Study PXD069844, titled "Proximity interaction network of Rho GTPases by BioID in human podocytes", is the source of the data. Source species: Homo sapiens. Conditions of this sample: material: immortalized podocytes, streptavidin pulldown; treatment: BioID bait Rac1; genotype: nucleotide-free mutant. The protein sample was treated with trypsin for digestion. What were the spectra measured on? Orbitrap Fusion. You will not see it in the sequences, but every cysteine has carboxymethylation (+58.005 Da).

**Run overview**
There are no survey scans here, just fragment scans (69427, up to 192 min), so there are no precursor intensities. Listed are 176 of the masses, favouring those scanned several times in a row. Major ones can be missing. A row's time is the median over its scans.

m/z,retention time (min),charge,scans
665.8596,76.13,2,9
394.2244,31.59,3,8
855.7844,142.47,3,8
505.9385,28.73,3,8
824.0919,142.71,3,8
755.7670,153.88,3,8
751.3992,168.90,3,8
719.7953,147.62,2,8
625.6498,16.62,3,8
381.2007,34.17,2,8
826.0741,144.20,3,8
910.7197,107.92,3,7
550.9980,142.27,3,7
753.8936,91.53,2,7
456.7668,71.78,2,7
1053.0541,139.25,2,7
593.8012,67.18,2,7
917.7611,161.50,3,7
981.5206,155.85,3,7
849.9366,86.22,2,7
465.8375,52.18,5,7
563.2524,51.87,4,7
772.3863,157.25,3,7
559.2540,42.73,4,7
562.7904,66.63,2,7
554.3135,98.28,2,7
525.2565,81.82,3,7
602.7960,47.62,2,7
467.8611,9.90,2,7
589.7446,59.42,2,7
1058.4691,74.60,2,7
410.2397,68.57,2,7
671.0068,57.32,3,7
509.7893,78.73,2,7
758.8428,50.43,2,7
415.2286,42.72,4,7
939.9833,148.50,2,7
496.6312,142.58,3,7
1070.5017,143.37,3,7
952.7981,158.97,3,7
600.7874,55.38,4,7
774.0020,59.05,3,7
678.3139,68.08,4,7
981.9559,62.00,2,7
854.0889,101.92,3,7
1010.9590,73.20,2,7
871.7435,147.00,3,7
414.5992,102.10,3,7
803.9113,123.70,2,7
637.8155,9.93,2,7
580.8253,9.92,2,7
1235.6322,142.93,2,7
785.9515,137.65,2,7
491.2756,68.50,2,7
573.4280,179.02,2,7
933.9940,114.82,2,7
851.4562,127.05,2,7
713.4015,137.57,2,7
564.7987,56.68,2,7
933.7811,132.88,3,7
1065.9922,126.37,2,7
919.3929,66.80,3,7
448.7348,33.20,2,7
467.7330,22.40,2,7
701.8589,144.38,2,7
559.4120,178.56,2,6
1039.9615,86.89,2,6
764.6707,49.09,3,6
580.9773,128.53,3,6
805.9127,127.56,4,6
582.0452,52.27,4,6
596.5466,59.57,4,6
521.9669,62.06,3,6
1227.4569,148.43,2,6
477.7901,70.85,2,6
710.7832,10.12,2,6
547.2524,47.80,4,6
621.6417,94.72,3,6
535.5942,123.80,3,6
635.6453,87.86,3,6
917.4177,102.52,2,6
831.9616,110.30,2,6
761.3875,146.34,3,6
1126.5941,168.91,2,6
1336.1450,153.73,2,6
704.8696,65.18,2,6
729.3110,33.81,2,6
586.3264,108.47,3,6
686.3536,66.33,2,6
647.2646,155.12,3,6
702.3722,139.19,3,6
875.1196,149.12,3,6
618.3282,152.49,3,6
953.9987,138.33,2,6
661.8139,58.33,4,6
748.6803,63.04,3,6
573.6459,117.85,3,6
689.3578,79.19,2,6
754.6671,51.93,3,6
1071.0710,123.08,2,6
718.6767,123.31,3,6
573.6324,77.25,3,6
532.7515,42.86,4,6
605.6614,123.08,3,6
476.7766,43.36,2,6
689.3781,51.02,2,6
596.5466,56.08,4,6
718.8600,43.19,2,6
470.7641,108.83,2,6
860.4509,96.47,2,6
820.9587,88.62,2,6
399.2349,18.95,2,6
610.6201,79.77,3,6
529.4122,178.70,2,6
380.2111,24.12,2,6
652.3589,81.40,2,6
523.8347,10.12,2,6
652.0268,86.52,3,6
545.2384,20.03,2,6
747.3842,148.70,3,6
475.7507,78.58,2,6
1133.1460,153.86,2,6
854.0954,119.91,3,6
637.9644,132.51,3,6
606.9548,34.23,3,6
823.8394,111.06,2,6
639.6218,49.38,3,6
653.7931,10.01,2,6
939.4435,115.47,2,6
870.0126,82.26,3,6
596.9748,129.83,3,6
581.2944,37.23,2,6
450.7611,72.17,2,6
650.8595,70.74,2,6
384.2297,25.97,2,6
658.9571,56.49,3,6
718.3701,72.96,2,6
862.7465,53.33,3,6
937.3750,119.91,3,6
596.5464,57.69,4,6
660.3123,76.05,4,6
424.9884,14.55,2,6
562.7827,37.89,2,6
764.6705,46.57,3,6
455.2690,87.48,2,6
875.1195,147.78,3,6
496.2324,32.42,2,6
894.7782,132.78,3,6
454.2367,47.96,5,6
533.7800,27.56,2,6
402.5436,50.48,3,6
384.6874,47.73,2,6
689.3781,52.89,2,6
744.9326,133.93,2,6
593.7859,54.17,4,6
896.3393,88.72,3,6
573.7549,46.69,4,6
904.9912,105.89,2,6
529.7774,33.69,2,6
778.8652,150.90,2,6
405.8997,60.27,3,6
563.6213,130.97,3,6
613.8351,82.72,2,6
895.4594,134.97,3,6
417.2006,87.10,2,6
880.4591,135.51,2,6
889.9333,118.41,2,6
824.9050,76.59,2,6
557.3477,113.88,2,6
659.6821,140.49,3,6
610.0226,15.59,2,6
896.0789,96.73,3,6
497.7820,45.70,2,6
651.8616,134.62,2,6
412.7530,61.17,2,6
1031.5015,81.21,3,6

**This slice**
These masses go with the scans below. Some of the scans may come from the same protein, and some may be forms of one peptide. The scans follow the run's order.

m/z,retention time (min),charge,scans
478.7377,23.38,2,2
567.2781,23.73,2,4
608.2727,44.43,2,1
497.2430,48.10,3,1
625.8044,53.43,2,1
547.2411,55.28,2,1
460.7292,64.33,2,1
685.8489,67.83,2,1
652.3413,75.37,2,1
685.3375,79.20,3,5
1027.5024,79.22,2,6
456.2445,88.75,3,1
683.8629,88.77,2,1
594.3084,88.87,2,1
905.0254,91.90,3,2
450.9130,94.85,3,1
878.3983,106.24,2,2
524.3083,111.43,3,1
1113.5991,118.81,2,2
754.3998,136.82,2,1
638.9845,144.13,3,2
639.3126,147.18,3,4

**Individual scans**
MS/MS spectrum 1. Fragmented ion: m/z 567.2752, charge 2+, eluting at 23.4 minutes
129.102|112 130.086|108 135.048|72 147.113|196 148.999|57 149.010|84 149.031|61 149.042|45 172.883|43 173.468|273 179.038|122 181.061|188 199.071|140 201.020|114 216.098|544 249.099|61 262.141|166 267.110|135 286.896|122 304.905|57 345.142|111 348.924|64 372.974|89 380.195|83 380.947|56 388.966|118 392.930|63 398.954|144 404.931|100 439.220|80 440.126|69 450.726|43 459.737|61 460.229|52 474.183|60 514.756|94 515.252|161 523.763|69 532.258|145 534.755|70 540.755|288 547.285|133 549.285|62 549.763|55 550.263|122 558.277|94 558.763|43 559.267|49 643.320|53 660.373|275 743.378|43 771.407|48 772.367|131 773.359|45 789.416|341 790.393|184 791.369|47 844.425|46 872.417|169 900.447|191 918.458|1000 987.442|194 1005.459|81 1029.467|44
Possible identities:
* SQEELREDK, probability 99%
From: Afadin (AFDN, P55196)
Marked peaks:
mz,ion
147.11,y1+
262.14,y2+
547.29,y4+
660.37,y5+
789.42,y6+
918.46,y7+
459.74,y7++
523.76,y8++
216.10,b2+
345.14,b3+
474.18,b4+
743.38,b6+
872.42,b7+
987.44,b8+
129.10,y1-H2O+
130.09,y1-NH3+
771.41,y6-H2O+
900.45,y7-H2O+
450.73,y7-H2O++
514.76,y8-H2O++
515.25,y8-NH3++
199.07,b2-NH3+
844.43,a7+
558.28,parent-H2O++
558.76,parent-NH3++
559.27,parent-NH3++ isotope

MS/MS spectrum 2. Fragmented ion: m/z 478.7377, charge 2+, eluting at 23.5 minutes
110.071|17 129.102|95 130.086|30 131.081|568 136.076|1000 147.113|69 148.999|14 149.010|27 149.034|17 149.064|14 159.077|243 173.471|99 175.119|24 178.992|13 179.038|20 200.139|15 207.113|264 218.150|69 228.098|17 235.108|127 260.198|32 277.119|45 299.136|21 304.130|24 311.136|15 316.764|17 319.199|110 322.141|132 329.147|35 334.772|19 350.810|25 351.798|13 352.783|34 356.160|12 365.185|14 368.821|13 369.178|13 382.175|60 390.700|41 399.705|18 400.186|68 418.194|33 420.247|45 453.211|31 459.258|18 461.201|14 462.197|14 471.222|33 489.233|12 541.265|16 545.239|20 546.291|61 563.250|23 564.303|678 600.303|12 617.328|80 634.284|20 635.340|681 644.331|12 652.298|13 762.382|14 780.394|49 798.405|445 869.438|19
Possible identities:
* SAYASGTTAK, probability 99%
From: Afadin (AFDN, P55196)
Marked peaks:
mz,ion
147.11,y1+
218.15,y2+
319.20,y3+
420.25,y4+
564.30,y6+
635.34,y7+
798.41,y8+
399.71,y8++
869.44,y9+
159.08,b2+
322.14,b3+
129.10,y1-H2O+
130.09,y1-NH3+
200.14,y2-H2O+
459.26,y5-H2O+
546.29,y6-H2O+
617.33,y7-H2O+
780.39,y8-H2O+
390.70,y8-H2O++
304.13,b3-H2O+
462.20,b5-H2O+
131.08,a2+
207.11,internal AY-CO
235.11,internal AY
136.08,Imm-Y

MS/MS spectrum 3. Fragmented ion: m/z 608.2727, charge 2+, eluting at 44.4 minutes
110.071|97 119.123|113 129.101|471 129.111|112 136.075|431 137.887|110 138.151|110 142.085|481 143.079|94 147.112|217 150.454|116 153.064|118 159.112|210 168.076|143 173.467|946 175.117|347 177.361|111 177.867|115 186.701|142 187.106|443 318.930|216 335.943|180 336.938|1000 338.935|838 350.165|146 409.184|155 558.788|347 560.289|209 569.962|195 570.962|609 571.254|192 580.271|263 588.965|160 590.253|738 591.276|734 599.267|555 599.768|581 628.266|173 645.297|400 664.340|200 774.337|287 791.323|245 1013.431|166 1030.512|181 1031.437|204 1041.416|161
Possible identities:
* (fo)-RQEEGYYSR, probability 70%
From: Afadin (AFDN, P55196), if the peptide is right
Marked peaks:
mz,ion
175.12,y1+
645.30,y5+
774.34,y6+
1031.44,y8+
571.25,b4+
628.27,b5+
791.32,b6+
1041.42,b8+
1013.43,y8-H2O+
599.27,parent-H2O++
599.77,parent-NH3++
129.11,Imm-R
136.08,Imm-Y

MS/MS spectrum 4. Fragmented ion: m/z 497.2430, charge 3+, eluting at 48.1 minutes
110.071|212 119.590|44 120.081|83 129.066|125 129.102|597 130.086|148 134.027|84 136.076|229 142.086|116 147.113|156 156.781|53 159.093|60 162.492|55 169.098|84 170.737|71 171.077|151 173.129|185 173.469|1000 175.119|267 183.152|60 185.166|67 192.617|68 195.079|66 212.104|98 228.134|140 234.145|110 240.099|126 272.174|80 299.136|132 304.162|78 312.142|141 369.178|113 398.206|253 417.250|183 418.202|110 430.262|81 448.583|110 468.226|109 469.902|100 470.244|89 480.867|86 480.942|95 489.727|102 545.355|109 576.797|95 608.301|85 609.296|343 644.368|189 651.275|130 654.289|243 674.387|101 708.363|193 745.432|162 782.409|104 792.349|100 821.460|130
Possible identities:
* QQQM(ox)HIVDM(ox)LSK, probability 90%
From: Afadin (AFDN, P55196)
Marked peaks:
mz,ion
147.11,y1+
234.15,y2+
609.30,y5+
708.36,y6+
821.46,y7+
129.10,y1-H2O+
130.09,y1-NH3+
644.37,y6-CH4SO+
608.30,y10-H2O++
240.10,b2-NH3+
468.23,b4-CH4SO+
651.28,b5-H2O+
489.73,b8-H2O++
110.07,Imm-H

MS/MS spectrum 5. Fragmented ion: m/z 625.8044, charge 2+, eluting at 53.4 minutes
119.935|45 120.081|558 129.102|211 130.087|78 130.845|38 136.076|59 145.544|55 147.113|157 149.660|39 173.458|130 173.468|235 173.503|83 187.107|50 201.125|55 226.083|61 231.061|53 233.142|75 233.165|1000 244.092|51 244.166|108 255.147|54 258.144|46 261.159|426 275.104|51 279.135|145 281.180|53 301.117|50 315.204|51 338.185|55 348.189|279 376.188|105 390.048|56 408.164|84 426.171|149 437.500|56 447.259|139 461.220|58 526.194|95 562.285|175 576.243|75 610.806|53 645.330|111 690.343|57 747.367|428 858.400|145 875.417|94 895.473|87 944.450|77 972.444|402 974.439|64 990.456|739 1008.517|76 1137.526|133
Possible identities:
* LFS(fo)QGQDVSNK, probability 85%
* (fo)-LFSQGQDVSNK, probability 5%
From: Afadin (AFDN, P55196)
Marked peaks for the first candidate:
mz,ion
147.11,y1+
348.19,y3+
447.26,y4+
562.29,y5+
690.34,y6+
747.37,y7+
875.42,y8+
1137.53,y10+
261.16,b2+
376.19,b3+
990.46,b9+
129.10,y1-H2O+
130.09,y1-NH3+
858.40,y8-NH3+
972.44,b9-H2O+
233.17,a2+
187.11,internal VS
226.08,internal S(fo)Q-H2O
244.09,internal S(fo)Q
301.12,internal S(fo)QG
120.08,Imm-F

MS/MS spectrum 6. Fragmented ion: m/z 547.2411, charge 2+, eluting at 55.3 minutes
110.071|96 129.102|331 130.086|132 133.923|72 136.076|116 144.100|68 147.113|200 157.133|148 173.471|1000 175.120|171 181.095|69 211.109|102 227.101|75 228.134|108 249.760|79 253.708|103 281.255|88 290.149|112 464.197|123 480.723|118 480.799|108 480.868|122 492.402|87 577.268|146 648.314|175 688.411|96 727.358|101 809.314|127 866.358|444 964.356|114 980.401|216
Possible identities:
* INGCAIQCR, probability 99%
From: Pyruvate carboxylase, mitochondrial (PC, P11498)
Marked peaks:
mz,ion
175.12,y1+
464.20,y3+
577.27,y4+
648.31,y5+
809.31,y6+
866.36,y7+
980.40,y8+
228.13,b2+
211.11,b2-NH3+

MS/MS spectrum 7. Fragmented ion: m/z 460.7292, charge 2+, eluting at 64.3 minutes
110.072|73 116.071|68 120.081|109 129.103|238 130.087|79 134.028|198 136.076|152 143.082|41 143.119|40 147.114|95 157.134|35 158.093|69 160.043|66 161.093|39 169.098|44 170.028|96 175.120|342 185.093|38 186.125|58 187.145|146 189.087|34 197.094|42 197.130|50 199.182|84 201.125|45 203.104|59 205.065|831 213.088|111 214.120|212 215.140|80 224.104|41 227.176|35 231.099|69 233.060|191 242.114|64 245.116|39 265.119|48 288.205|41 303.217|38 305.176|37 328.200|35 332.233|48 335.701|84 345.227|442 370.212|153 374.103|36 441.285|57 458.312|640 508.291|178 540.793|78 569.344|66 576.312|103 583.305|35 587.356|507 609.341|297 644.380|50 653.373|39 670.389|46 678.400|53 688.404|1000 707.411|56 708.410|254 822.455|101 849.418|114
Possible identities:
* ACTELGIR, probability 99%
From: Pyruvate carboxylase, mitochondrial (PC, P11498)
Marked peaks:
mz,ion
175.12,y1+
288.21,y2+
345.23,y3+
458.31,y4+
587.36,y5+
688.40,y6+
849.42,y7+
233.06,b2+
158.09,y1-NH3+
328.20,y3-NH3+
441.29,y4-NH3+
569.34,y5-H2O+
670.39,y6-H2O+
335.70,y6-H2O++
205.07,a2+
203.10,internal TE-CO
213.09,internal TE-H2O
231.10,internal TE
Looks chimeric with: VNVTGIYR, charge 2, m/z 461.26; its peaks: b2+ 214.12, y4+ 508.29, y5+ 609.34, y6+ 708.41, y7+ 822.46

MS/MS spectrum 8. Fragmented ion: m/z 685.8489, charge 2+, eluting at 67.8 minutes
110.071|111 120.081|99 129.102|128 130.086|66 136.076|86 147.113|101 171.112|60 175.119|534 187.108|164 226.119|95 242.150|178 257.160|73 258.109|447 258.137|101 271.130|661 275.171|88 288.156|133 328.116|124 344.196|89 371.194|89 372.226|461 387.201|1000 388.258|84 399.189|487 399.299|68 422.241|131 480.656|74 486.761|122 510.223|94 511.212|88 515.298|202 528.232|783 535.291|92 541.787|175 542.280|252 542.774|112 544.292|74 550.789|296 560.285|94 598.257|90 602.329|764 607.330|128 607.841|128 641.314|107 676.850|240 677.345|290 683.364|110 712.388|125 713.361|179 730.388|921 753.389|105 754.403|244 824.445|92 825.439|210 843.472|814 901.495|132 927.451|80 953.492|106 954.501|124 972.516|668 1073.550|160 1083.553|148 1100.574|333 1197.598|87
Possible identities:
* (fo)-EIQELQSKPDR, probability 90%
From: Afadin (AFDN, P55196)
Marked peaks:
mz,ion
175.12,y1+
387.20,y3+
515.30,y4+
602.33,y5+
730.39,y6+
843.47,y7+
422.24,y7++
972.52,y8+
486.76,y8++
1100.57,y9+
550.79,y9++
607.33,y10++
271.13,b2+
399.19,b3+
528.23,b4+
641.31,b5+
713.36,y6-NH3+
954.50,y8-H2O+
1083.55,y9-NH3+
541.79,y9-H2O++
542.28,y9-NH3++
510.22,b4-H2O+
371.19,a3+
676.85,parent-H2O++
677.35,parent-NH3++
242.15,internal IQ
258.11,internal QE
344.20,internal QSK

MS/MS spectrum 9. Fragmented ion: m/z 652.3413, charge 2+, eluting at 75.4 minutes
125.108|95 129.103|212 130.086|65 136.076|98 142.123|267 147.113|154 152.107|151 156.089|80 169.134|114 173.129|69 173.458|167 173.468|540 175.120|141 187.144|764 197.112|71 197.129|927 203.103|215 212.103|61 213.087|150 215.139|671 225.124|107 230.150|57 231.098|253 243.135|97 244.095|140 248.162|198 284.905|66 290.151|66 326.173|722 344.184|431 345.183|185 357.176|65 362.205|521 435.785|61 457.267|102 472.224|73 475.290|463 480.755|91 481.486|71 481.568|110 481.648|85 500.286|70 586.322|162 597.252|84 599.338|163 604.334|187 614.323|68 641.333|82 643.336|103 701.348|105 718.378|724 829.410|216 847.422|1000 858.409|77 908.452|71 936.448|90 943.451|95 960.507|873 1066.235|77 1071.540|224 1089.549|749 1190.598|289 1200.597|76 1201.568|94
Possible identities:
* LTELENELNTK, probability 99%
From: Afadin (AFDN, P55196)
Marked peaks:
mz,ion
147.11,y1+
248.16,y2+
362.21,y3+
475.29,y4+
604.33,y5+
718.38,y6+
847.42,y7+
960.51,y8+
480.76,y8++
1089.55,y9+
1190.60,y10+
215.14,b2+
344.18,b3+
457.27,b4+
129.10,y1-H2O+
130.09,y1-NH3+
230.15,y2-H2O+
345.18,y3-NH3+
586.32,y5-H2O+
701.35,y6-NH3+
1071.54,y9-H2O+
197.13,b2-H2O+
326.17,b3-H2O+
187.14,a2+
643.34,parent-H2O++
203.10,internal TE-CO
213.09,internal TE-H2O
225.12,internal EL-H2O
231.10,internal TE
243.14,internal EL
244.10,internal EN
357.18,internal LEN

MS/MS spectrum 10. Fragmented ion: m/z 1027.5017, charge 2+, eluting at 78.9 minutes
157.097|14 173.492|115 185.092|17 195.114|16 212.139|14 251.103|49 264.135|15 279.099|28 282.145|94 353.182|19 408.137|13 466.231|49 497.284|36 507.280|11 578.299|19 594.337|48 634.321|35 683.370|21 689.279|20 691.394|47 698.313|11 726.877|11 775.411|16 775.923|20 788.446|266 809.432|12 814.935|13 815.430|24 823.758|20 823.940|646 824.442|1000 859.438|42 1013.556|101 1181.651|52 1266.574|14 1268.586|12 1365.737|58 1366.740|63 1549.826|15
Possible identities:
* DYEPPSPSPAPGAPPPPPQR, probability 99%
From: Afadin (AFDN, P55196)
Marked peaks:
mz,ion
497.28,y4+
594.34,y5+
691.39,y6+
788.45,y7+
1013.56,y10+
507.28,y10++
1181.65,y12+
1365.74,y14+
683.37,y14++
726.88,y15++
1549.83,y16+
775.41,y16++
823.94,y17++
279.10,b2+
408.14,b3+
689.28,b6+
1266.57,b13+
814.94,y17-H2O++
815.43,y17-NH3++
251.10,a2+
157.10,internal PS-CO
185.09,internal PS
195.11,internal PP
264.14,internal PPS-H2O
282.15,internal PPS
353.18,internal PSPA
466.23,internal PPSPS
824.44,y17++ isotope
1366.74,y14+ isotope

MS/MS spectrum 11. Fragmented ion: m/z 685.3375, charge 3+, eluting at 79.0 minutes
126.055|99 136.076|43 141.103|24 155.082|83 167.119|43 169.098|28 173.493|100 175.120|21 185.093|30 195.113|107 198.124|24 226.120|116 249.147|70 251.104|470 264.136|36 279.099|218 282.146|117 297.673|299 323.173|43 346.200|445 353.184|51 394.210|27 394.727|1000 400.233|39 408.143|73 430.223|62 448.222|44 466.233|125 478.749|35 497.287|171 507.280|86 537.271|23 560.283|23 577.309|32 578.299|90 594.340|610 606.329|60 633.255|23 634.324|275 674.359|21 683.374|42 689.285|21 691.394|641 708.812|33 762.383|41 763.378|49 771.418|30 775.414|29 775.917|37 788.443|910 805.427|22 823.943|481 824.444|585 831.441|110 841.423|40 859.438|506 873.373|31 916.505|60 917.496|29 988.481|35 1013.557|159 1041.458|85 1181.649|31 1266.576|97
Same neutral mass as scan 10, in a different charge state and at about the same time. Recurring here: that scan's y6+, y7+, y10+, y10++, y12+, y14++, y16++ and y17++.
Possible identities:
* DYEPPSPSPAPGAPPPPPQR, probability 99%
From: Afadin (AFDN, P55196)
Marked peaks:
mz,ion
175.12,y1+
400.23,y3+
497.29,y4+
249.15,y4++
594.34,y5+
297.67,y5++
691.39,y6+
346.20,y6++
788.44,y7+
394.73,y7++
916.51,y9+
1013.56,y10+
507.28,y10++
1181.65,y12+
683.37,y14++
775.41,y16++
823.94,y17++
279.10,b2+
408.14,b3+
689.29,b6+
873.37,b8+
1041.46,b10+
1266.58,b13+
577.31,y5-NH3+
771.42,y7-NH3+
251.10,a2+
141.10,internal PA-CO
155.08,internal PG
167.12,internal PP-CO
169.10,internal PA
185.09,internal PS
195.11,internal PP
198.12,internal PQ-CO
226.12,internal PQ
264.14,internal PPS-H2O
282.15,internal PPS
323.17,internal PPQ
353.18,internal PSPA
394.21,internal PAPGA
466.23,internal PPSPS
537.27,internal PSPSPA
136.08,Imm-Y
775.92,y16++ isotope
824.44,y17++ isotope

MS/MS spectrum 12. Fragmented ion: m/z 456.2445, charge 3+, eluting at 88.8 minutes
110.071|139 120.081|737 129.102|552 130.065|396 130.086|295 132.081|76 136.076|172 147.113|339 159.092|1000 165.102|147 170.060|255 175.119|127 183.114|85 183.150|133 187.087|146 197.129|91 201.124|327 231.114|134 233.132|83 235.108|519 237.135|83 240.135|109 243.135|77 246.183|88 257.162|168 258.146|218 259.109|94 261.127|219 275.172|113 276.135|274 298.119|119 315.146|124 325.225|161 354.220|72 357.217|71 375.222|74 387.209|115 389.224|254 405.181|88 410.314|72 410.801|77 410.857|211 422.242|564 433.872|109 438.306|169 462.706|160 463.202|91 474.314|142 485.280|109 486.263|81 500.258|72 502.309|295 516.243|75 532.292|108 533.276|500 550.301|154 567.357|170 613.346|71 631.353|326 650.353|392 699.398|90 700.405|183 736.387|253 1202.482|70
Possible identities:
* KLM(ox)LEWQFQK, probability 99%
From: Afadin (AFDN, P55196)
Marked peaks:
mz,ion
147.11,y1+
275.17,y2+
422.24,y3+
550.30,y4+
736.39,y5+
389.22,b3+
502.31,b4+
631.35,b5+
129.10,y1-H2O+
130.09,y1-NH3+
257.16,y2-H2O+
258.15,y2-NH3+
532.29,y4-H2O+
533.28,y4-NH3+
325.23,b3-CH4SO+
485.28,b4-NH3+
567.36,b5-CH4SO+
613.35,b5-H2O+
474.31,a4+
233.13,internal LM(ox)-CO
243.14,internal LE
261.13,internal LM(ox)
276.14,internal QF
315.15,internal WQ
120.08,Imm-F
159.09,Imm-W

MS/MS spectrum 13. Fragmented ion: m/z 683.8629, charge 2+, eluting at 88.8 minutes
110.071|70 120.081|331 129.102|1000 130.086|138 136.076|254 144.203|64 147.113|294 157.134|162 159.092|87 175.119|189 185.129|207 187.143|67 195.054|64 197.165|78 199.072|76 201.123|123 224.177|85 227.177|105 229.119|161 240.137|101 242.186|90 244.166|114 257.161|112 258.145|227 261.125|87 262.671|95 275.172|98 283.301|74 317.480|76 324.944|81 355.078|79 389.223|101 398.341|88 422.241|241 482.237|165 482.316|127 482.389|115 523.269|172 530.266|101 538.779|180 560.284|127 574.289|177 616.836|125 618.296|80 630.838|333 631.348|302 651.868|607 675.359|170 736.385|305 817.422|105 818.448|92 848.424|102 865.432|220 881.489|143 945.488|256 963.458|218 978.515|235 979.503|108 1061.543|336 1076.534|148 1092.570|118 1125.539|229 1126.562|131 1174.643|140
The same neutral mass as scan 12, in a different charge state and at about the same time. Recurring here: that scan's b3+, b5+, y1+, y2+, y3+ and y5+.
Possible identities:
* KLM(ox)LEWQFQK, probability 99%
From: Afadin (AFDN, P55196)
Marked peaks:
mz,ion
147.11,y1+
275.17,y2+
422.24,y3+
736.39,y5+
865.43,y6+
978.52,y7+
1125.54,y8+
242.19,b2+
389.22,b3+
631.35,b5+
817.42,b6+
945.49,b7+
1092.57,b8+
129.10,y1-H2O+
130.09,y1-NH3+
257.16,y2-H2O+
258.15,y2-NH3+
1061.54,y8-CH4SO+
224.18,b2-H2O+
881.49,b7-CH4SO+
651.87,parent-CH4SO++
675.36,parent-NH3++
120.08,Imm-F
159.09,Imm-W

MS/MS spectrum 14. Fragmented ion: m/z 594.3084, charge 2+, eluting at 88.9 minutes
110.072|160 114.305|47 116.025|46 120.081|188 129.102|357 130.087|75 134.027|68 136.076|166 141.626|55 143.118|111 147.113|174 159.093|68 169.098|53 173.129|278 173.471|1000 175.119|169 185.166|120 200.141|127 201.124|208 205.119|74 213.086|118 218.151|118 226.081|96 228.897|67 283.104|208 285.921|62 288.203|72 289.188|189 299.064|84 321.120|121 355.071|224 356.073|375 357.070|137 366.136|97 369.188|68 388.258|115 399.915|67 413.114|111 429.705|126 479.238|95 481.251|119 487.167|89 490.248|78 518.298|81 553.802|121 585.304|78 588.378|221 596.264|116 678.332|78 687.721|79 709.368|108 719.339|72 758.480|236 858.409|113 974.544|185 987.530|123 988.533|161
Possible identities:
* (pyro)-QNGM(ox)GLSIVAAK, probability 99%
From: Afadin (AFDN, P55196)
Marked peaks:
mz,ion
147.11,y1+
218.15,y2+
289.19,y3+
388.26,y4+
588.38,y6+
758.48,y8+
226.08,b2+
283.10,b3+
487.17,b5+
129.10,y1-H2O+
130.09,y1-NH3+
200.14,y2-H2O+
201.12,y2-NH3+
413.11,b4-NH3+
585.30,parent-H2O++

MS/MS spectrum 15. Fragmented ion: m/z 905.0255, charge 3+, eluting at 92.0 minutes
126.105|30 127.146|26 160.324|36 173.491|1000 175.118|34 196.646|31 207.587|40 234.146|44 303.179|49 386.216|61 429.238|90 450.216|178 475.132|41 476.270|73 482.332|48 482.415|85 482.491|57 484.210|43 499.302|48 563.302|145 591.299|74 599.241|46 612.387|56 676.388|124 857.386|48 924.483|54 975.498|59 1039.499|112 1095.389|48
Possible identities:
* (pyro)-QKDEDDEEEEDDDVDTM(ox)LIM(ox)QR, probability 90%
From: Afadin (AFDN, P55196)
Marked peaks:
mz,ion
175.12,y1+
303.18,y2+
450.22,y3+
563.30,y4+
676.39,y5+
924.48,y7+
1039.50,y8+
484.21,b4+
599.24,b5+
386.22,y3-CH4SO+
499.30,y4-CH4SO+
612.39,y5-CH4SO+
975.50,y8-CH4SO+
475.13,internal DEDD

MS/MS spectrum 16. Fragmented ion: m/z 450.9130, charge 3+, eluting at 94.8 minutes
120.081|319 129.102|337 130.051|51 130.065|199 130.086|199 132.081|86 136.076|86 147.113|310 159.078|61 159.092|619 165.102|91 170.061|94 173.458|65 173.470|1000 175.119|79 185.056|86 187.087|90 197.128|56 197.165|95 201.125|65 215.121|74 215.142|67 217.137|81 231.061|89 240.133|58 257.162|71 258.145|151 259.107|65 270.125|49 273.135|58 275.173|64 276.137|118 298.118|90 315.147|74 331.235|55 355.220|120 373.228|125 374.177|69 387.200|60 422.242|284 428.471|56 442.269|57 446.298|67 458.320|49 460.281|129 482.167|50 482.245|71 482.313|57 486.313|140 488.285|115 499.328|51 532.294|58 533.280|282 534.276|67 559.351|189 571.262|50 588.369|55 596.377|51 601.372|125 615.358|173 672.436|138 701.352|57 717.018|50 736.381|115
Relative to scan 13, the neutral mass is about 15.99 Da lighter. Shared peaks include that scan's y1+, y2+, y3+ and y5+. Moved by the same mass: scan 13's b3+ to 373.23, b5+ to 615.36.
Possible identities:
* KLMLEWQFQK, probability 99%
From: Afadin (AFDN, P55196)
Marked peaks:
mz,ion
147.11,y1+
275.17,y2+
422.24,y3+
736.38,y5+
373.23,b3+
486.31,b4+
615.36,b5+
129.10,y1-H2O+
130.09,y1-NH3+
257.16,y2-H2O+
258.15,y2-NH3+
532.29,y4-H2O+
533.28,y4-NH3+
355.22,b3-H2O+
458.32,a4+
374.18,internal MLE
120.08,Imm-F
159.09,Imm-W

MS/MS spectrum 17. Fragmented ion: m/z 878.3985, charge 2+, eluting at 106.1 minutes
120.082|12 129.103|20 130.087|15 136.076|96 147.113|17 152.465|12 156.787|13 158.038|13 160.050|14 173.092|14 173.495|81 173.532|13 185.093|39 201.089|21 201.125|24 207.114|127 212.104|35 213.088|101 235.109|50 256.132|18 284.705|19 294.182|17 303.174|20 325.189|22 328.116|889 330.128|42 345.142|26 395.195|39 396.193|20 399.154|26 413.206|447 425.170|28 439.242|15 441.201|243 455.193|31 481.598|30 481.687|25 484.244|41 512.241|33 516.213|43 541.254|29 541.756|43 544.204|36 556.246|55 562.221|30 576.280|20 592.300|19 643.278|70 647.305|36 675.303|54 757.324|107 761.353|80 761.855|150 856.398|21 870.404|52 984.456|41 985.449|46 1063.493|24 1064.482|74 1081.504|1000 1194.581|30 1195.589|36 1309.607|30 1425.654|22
Possible identities:
* YAPDDIPNINSTCFK, probability 99%
From: Afadin (AFDN, P55196)
Marked peaks:
mz,ion
147.11,y1+
294.18,y2+
455.19,y3+
556.25,y4+
643.28,y5+
757.32,y6+
870.40,y7+
984.46,y8+
1081.50,y9+
541.25,y9++
1194.58,y10+
1309.61,y11+
761.35,y13++
235.11,b2+
562.22,b5+
675.30,b6+
129.10,y1-H2O+
130.09,y1-NH3+
1063.49,y9-H2O+
1064.48,y9-NH3+
544.20,b5-H2O+
207.11,a2+
647.31,a6+
185.09,internal PD-CO
212.10,internal PN
213.09,internal PD
325.19,internal IPN
328.12,internal PDD
399.15,internal APDD
441.20,internal PDDI
120.08,Imm-F
136.08,Imm-Y
1195.59,y10+ isotope

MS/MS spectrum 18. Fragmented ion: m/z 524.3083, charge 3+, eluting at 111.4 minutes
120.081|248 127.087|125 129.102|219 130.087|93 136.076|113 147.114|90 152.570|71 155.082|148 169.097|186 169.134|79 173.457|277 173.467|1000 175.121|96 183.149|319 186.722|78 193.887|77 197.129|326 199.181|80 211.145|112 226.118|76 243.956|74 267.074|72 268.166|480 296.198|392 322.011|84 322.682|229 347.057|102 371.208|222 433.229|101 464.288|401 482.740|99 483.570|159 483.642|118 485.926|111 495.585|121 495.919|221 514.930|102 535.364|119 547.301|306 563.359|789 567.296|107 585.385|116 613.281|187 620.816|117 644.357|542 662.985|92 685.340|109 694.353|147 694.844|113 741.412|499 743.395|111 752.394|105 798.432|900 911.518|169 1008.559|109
Possible identities:
* PVVPAVPIGPPPAGFR, probability 99%
From: Pyruvate carboxylase, mitochondrial (PC, P11498)
Marked peaks:
mz,ion
175.12,y1+
547.30,y5+
644.36,y6+
322.68,y6++
741.41,y7+
371.21,y7++
798.43,y8+
911.52,y9+
1008.56,y10+
197.13,b2+
296.20,b3+
464.29,b5+
563.36,b6+
433.23,y4-NH3+
169.13,a2+
535.36,a6+
127.09,internal GP-CO
155.08,internal GP
169.10,internal PA
183.15,internal PI-CO
211.15,internal PI
268.17,internal VPA
567.30,internal PPPAGF
120.08,Imm-F

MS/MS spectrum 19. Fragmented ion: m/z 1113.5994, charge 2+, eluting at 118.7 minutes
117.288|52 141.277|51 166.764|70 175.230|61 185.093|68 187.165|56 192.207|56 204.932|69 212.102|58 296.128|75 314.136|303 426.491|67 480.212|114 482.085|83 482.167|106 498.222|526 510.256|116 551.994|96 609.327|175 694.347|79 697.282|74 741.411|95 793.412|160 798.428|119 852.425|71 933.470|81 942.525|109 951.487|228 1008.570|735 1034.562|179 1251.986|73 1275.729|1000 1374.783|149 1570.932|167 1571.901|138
Relative to scan 18, the neutral mass is about 655.28 Da heavier. Shared peaks include that scan's y7+, y8+ and y10+. Shifted by that mass: scan 18's b2+ to 852.43 (b9+ here), b3+ to 951.49 (b10+ here).
Possible identities:
* ASPSPTDPVVPAVPIGPPPAGFR, probability 90%
From: Pyruvate carboxylase, mitochondrial (PC, P11498)
Marked peaks:
mz,ion
741.41,y7+
798.43,y8+
1008.57,y10+
1275.73,y13+
1374.78,y14+
1570.93,y16+
942.53,y19++
1034.56,y21++
852.43,b9+
951.49,b10+
933.47,b10-H2O+
185.09,internal SP
296.13,internal PTD-H2O
314.14,internal PTD
498.22,internal PSPTD
510.26,internal PTDPV
609.33,internal PTDPVV

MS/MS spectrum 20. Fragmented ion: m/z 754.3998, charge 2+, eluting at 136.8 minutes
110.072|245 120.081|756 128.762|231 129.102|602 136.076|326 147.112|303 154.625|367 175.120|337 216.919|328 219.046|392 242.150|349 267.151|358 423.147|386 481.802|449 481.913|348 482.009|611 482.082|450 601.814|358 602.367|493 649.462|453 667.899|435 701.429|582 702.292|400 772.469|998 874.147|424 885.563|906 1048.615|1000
Possible identities:
* GCLQYLAVLNLSR, probability 99%
From: F-actin-uncapping protein LRRC16A (CARMIL1, Q5VZK9)
Marked peaks:
mz,ion
175.12,y1+
602.37,y5+
701.43,y6+
772.47,y7+
885.56,y8+
1048.62,y9+
219.05,b2+
136.08,Imm-Y

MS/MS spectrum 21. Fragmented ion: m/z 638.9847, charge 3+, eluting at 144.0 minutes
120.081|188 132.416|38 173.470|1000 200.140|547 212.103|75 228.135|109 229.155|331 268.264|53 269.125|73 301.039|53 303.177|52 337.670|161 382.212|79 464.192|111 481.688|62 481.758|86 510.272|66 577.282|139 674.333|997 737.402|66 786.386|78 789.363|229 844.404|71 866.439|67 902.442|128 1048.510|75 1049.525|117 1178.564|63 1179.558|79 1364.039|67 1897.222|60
Possible identities:
* NIPNGLQEFLDPLCQR, probability 99%
From: Afadin (AFDN, P55196)
Marked peaks:
mz,ion
303.18,y2+
464.19,y3+
577.28,y4+
674.33,y5+
337.67,y5++
789.36,y6+
902.44,y7+
1049.53,y8+
1178.56,y9+
844.40,y14++
228.14,b2+
737.40,b7+
866.44,b8+
200.14,a2+
212.10,internal PN
269.13,internal PNG
382.21,internal IPNG
510.27,internal PNGLQ
120.08,Imm-F
1179.56,y9+ isotope

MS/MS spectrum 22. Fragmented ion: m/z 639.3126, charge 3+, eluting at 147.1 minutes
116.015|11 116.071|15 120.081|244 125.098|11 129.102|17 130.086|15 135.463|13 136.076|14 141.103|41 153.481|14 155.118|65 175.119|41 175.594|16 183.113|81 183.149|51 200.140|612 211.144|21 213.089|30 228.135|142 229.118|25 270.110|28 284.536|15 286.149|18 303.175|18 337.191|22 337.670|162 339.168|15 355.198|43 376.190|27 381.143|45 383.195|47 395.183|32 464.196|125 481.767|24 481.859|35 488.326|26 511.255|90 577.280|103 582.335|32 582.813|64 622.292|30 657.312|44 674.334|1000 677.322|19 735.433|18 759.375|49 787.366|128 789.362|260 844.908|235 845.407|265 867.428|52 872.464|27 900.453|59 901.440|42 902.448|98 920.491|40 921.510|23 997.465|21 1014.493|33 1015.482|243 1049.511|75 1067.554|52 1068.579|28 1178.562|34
Compared with scan 21, the neutral mass is about 0.98 Da heavier. Recurring here: that scan's y3+, y4+, y5+, y5++, y6+, y7+, y8+ and y9+. Moved by the same mass, divided by the ion's charge: that scan's b8+ to 867.43, y14++ to 844.91.
Possible identities:
* NIPN(deam)GLQEFLDPLCQR, probability 95%
From: Afadin (AFDN, P55196)
Marked peaks:
mz,ion
175.12,y1+
303.18,y2+
464.20,y3+
577.28,y4+
674.33,y5+
337.67,y5++
789.36,y6+
395.18,y6++
902.45,y7+
1049.51,y8+
1178.56,y9+
844.91,y14++
901.44,y15++
228.14,b2+
867.43,b8+
1014.49,b9+
286.15,y2-NH3+
657.31,y5-NH3+
787.37,y13-H2O++
997.47,b9-NH3+
200.14,a2+
183.15,internal IP-CO
211.14,internal IP
213.09,internal PN(deam)
229.12,internal LD
270.11,internal PN(deam)G
376.19,internal FLD
383.20,internal IPN(deam)G
511.26,internal PN(deam)GLQ
120.08,Imm-F
845.41,y14++ isotope

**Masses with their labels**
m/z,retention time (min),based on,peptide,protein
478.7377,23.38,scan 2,SAYASGTTAK,AFDN
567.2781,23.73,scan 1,SQEELREDK,AFDN
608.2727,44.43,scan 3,(fo)-RQEEGYYSR (uncertain),"AFDN, if the peptide is right"
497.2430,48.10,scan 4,QQQM(ox)HIVDM(ox)LSK,AFDN
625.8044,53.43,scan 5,LFS(fo)QGQDVSNK (site uncertain),AFDN
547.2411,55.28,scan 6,INGCAIQCR,PC
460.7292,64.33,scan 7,ACTELGIR,PC
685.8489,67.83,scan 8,(fo)-EIQELQSKPDR,AFDN
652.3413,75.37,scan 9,LTELENELNTK,AFDN
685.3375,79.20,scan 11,DYEPPSPSPAPGAPPPPPQR,AFDN
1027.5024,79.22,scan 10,DYEPPSPSPAPGAPPPPPQR,AFDN
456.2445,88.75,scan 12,KLM(ox)LEWQFQK,AFDN
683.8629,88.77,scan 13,KLM(ox)LEWQFQK,AFDN
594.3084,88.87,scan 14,(pyro)-QNGM(ox)GLSIVAAK,AFDN
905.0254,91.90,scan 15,(pyro)-QKDEDDEEEEDDDVDTM(ox)LIM(ox)QR,AFDN
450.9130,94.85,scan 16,KLMLEWQFQK,AFDN
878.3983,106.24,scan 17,YAPDDIPNINSTCFK,AFDN
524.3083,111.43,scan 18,PVVPAVPIGPPPAGFR,PC
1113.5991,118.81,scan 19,ASPSPTDPVVPAVPIGPPPAGFR,PC
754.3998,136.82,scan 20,GCLQYLAVLNLSR,CARMIL1
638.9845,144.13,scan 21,NIPNGLQEFLDPLCQR,AFDN
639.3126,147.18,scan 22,NIPN(deam)GLQEFLDPLCQR,AFDN

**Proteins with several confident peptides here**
- Scans 1, 2, 4, 5, 8, 9, 10, 11, 12, 13, 14, 15, 16, 17, 21 and 22: 12 peptides of Afadin (AFDN, P55196). These scans cover residues 858-872, 947-962, 1015-1026, 1187-1196, 1275-1283, 1527-1549, 1559-1568, 1575-1596, 1691-1710, 1797-1807 and 1814-1824 of its 1824 residues. Scan 3 may belong here too.
- Scans 6, 7, 18 and 19: 4 peptides of Pyruvate carboxylase, mitochondrial (PC, P11498). These scans cover residues 55-62, 369-377 and 520-542 of its 1178 residues.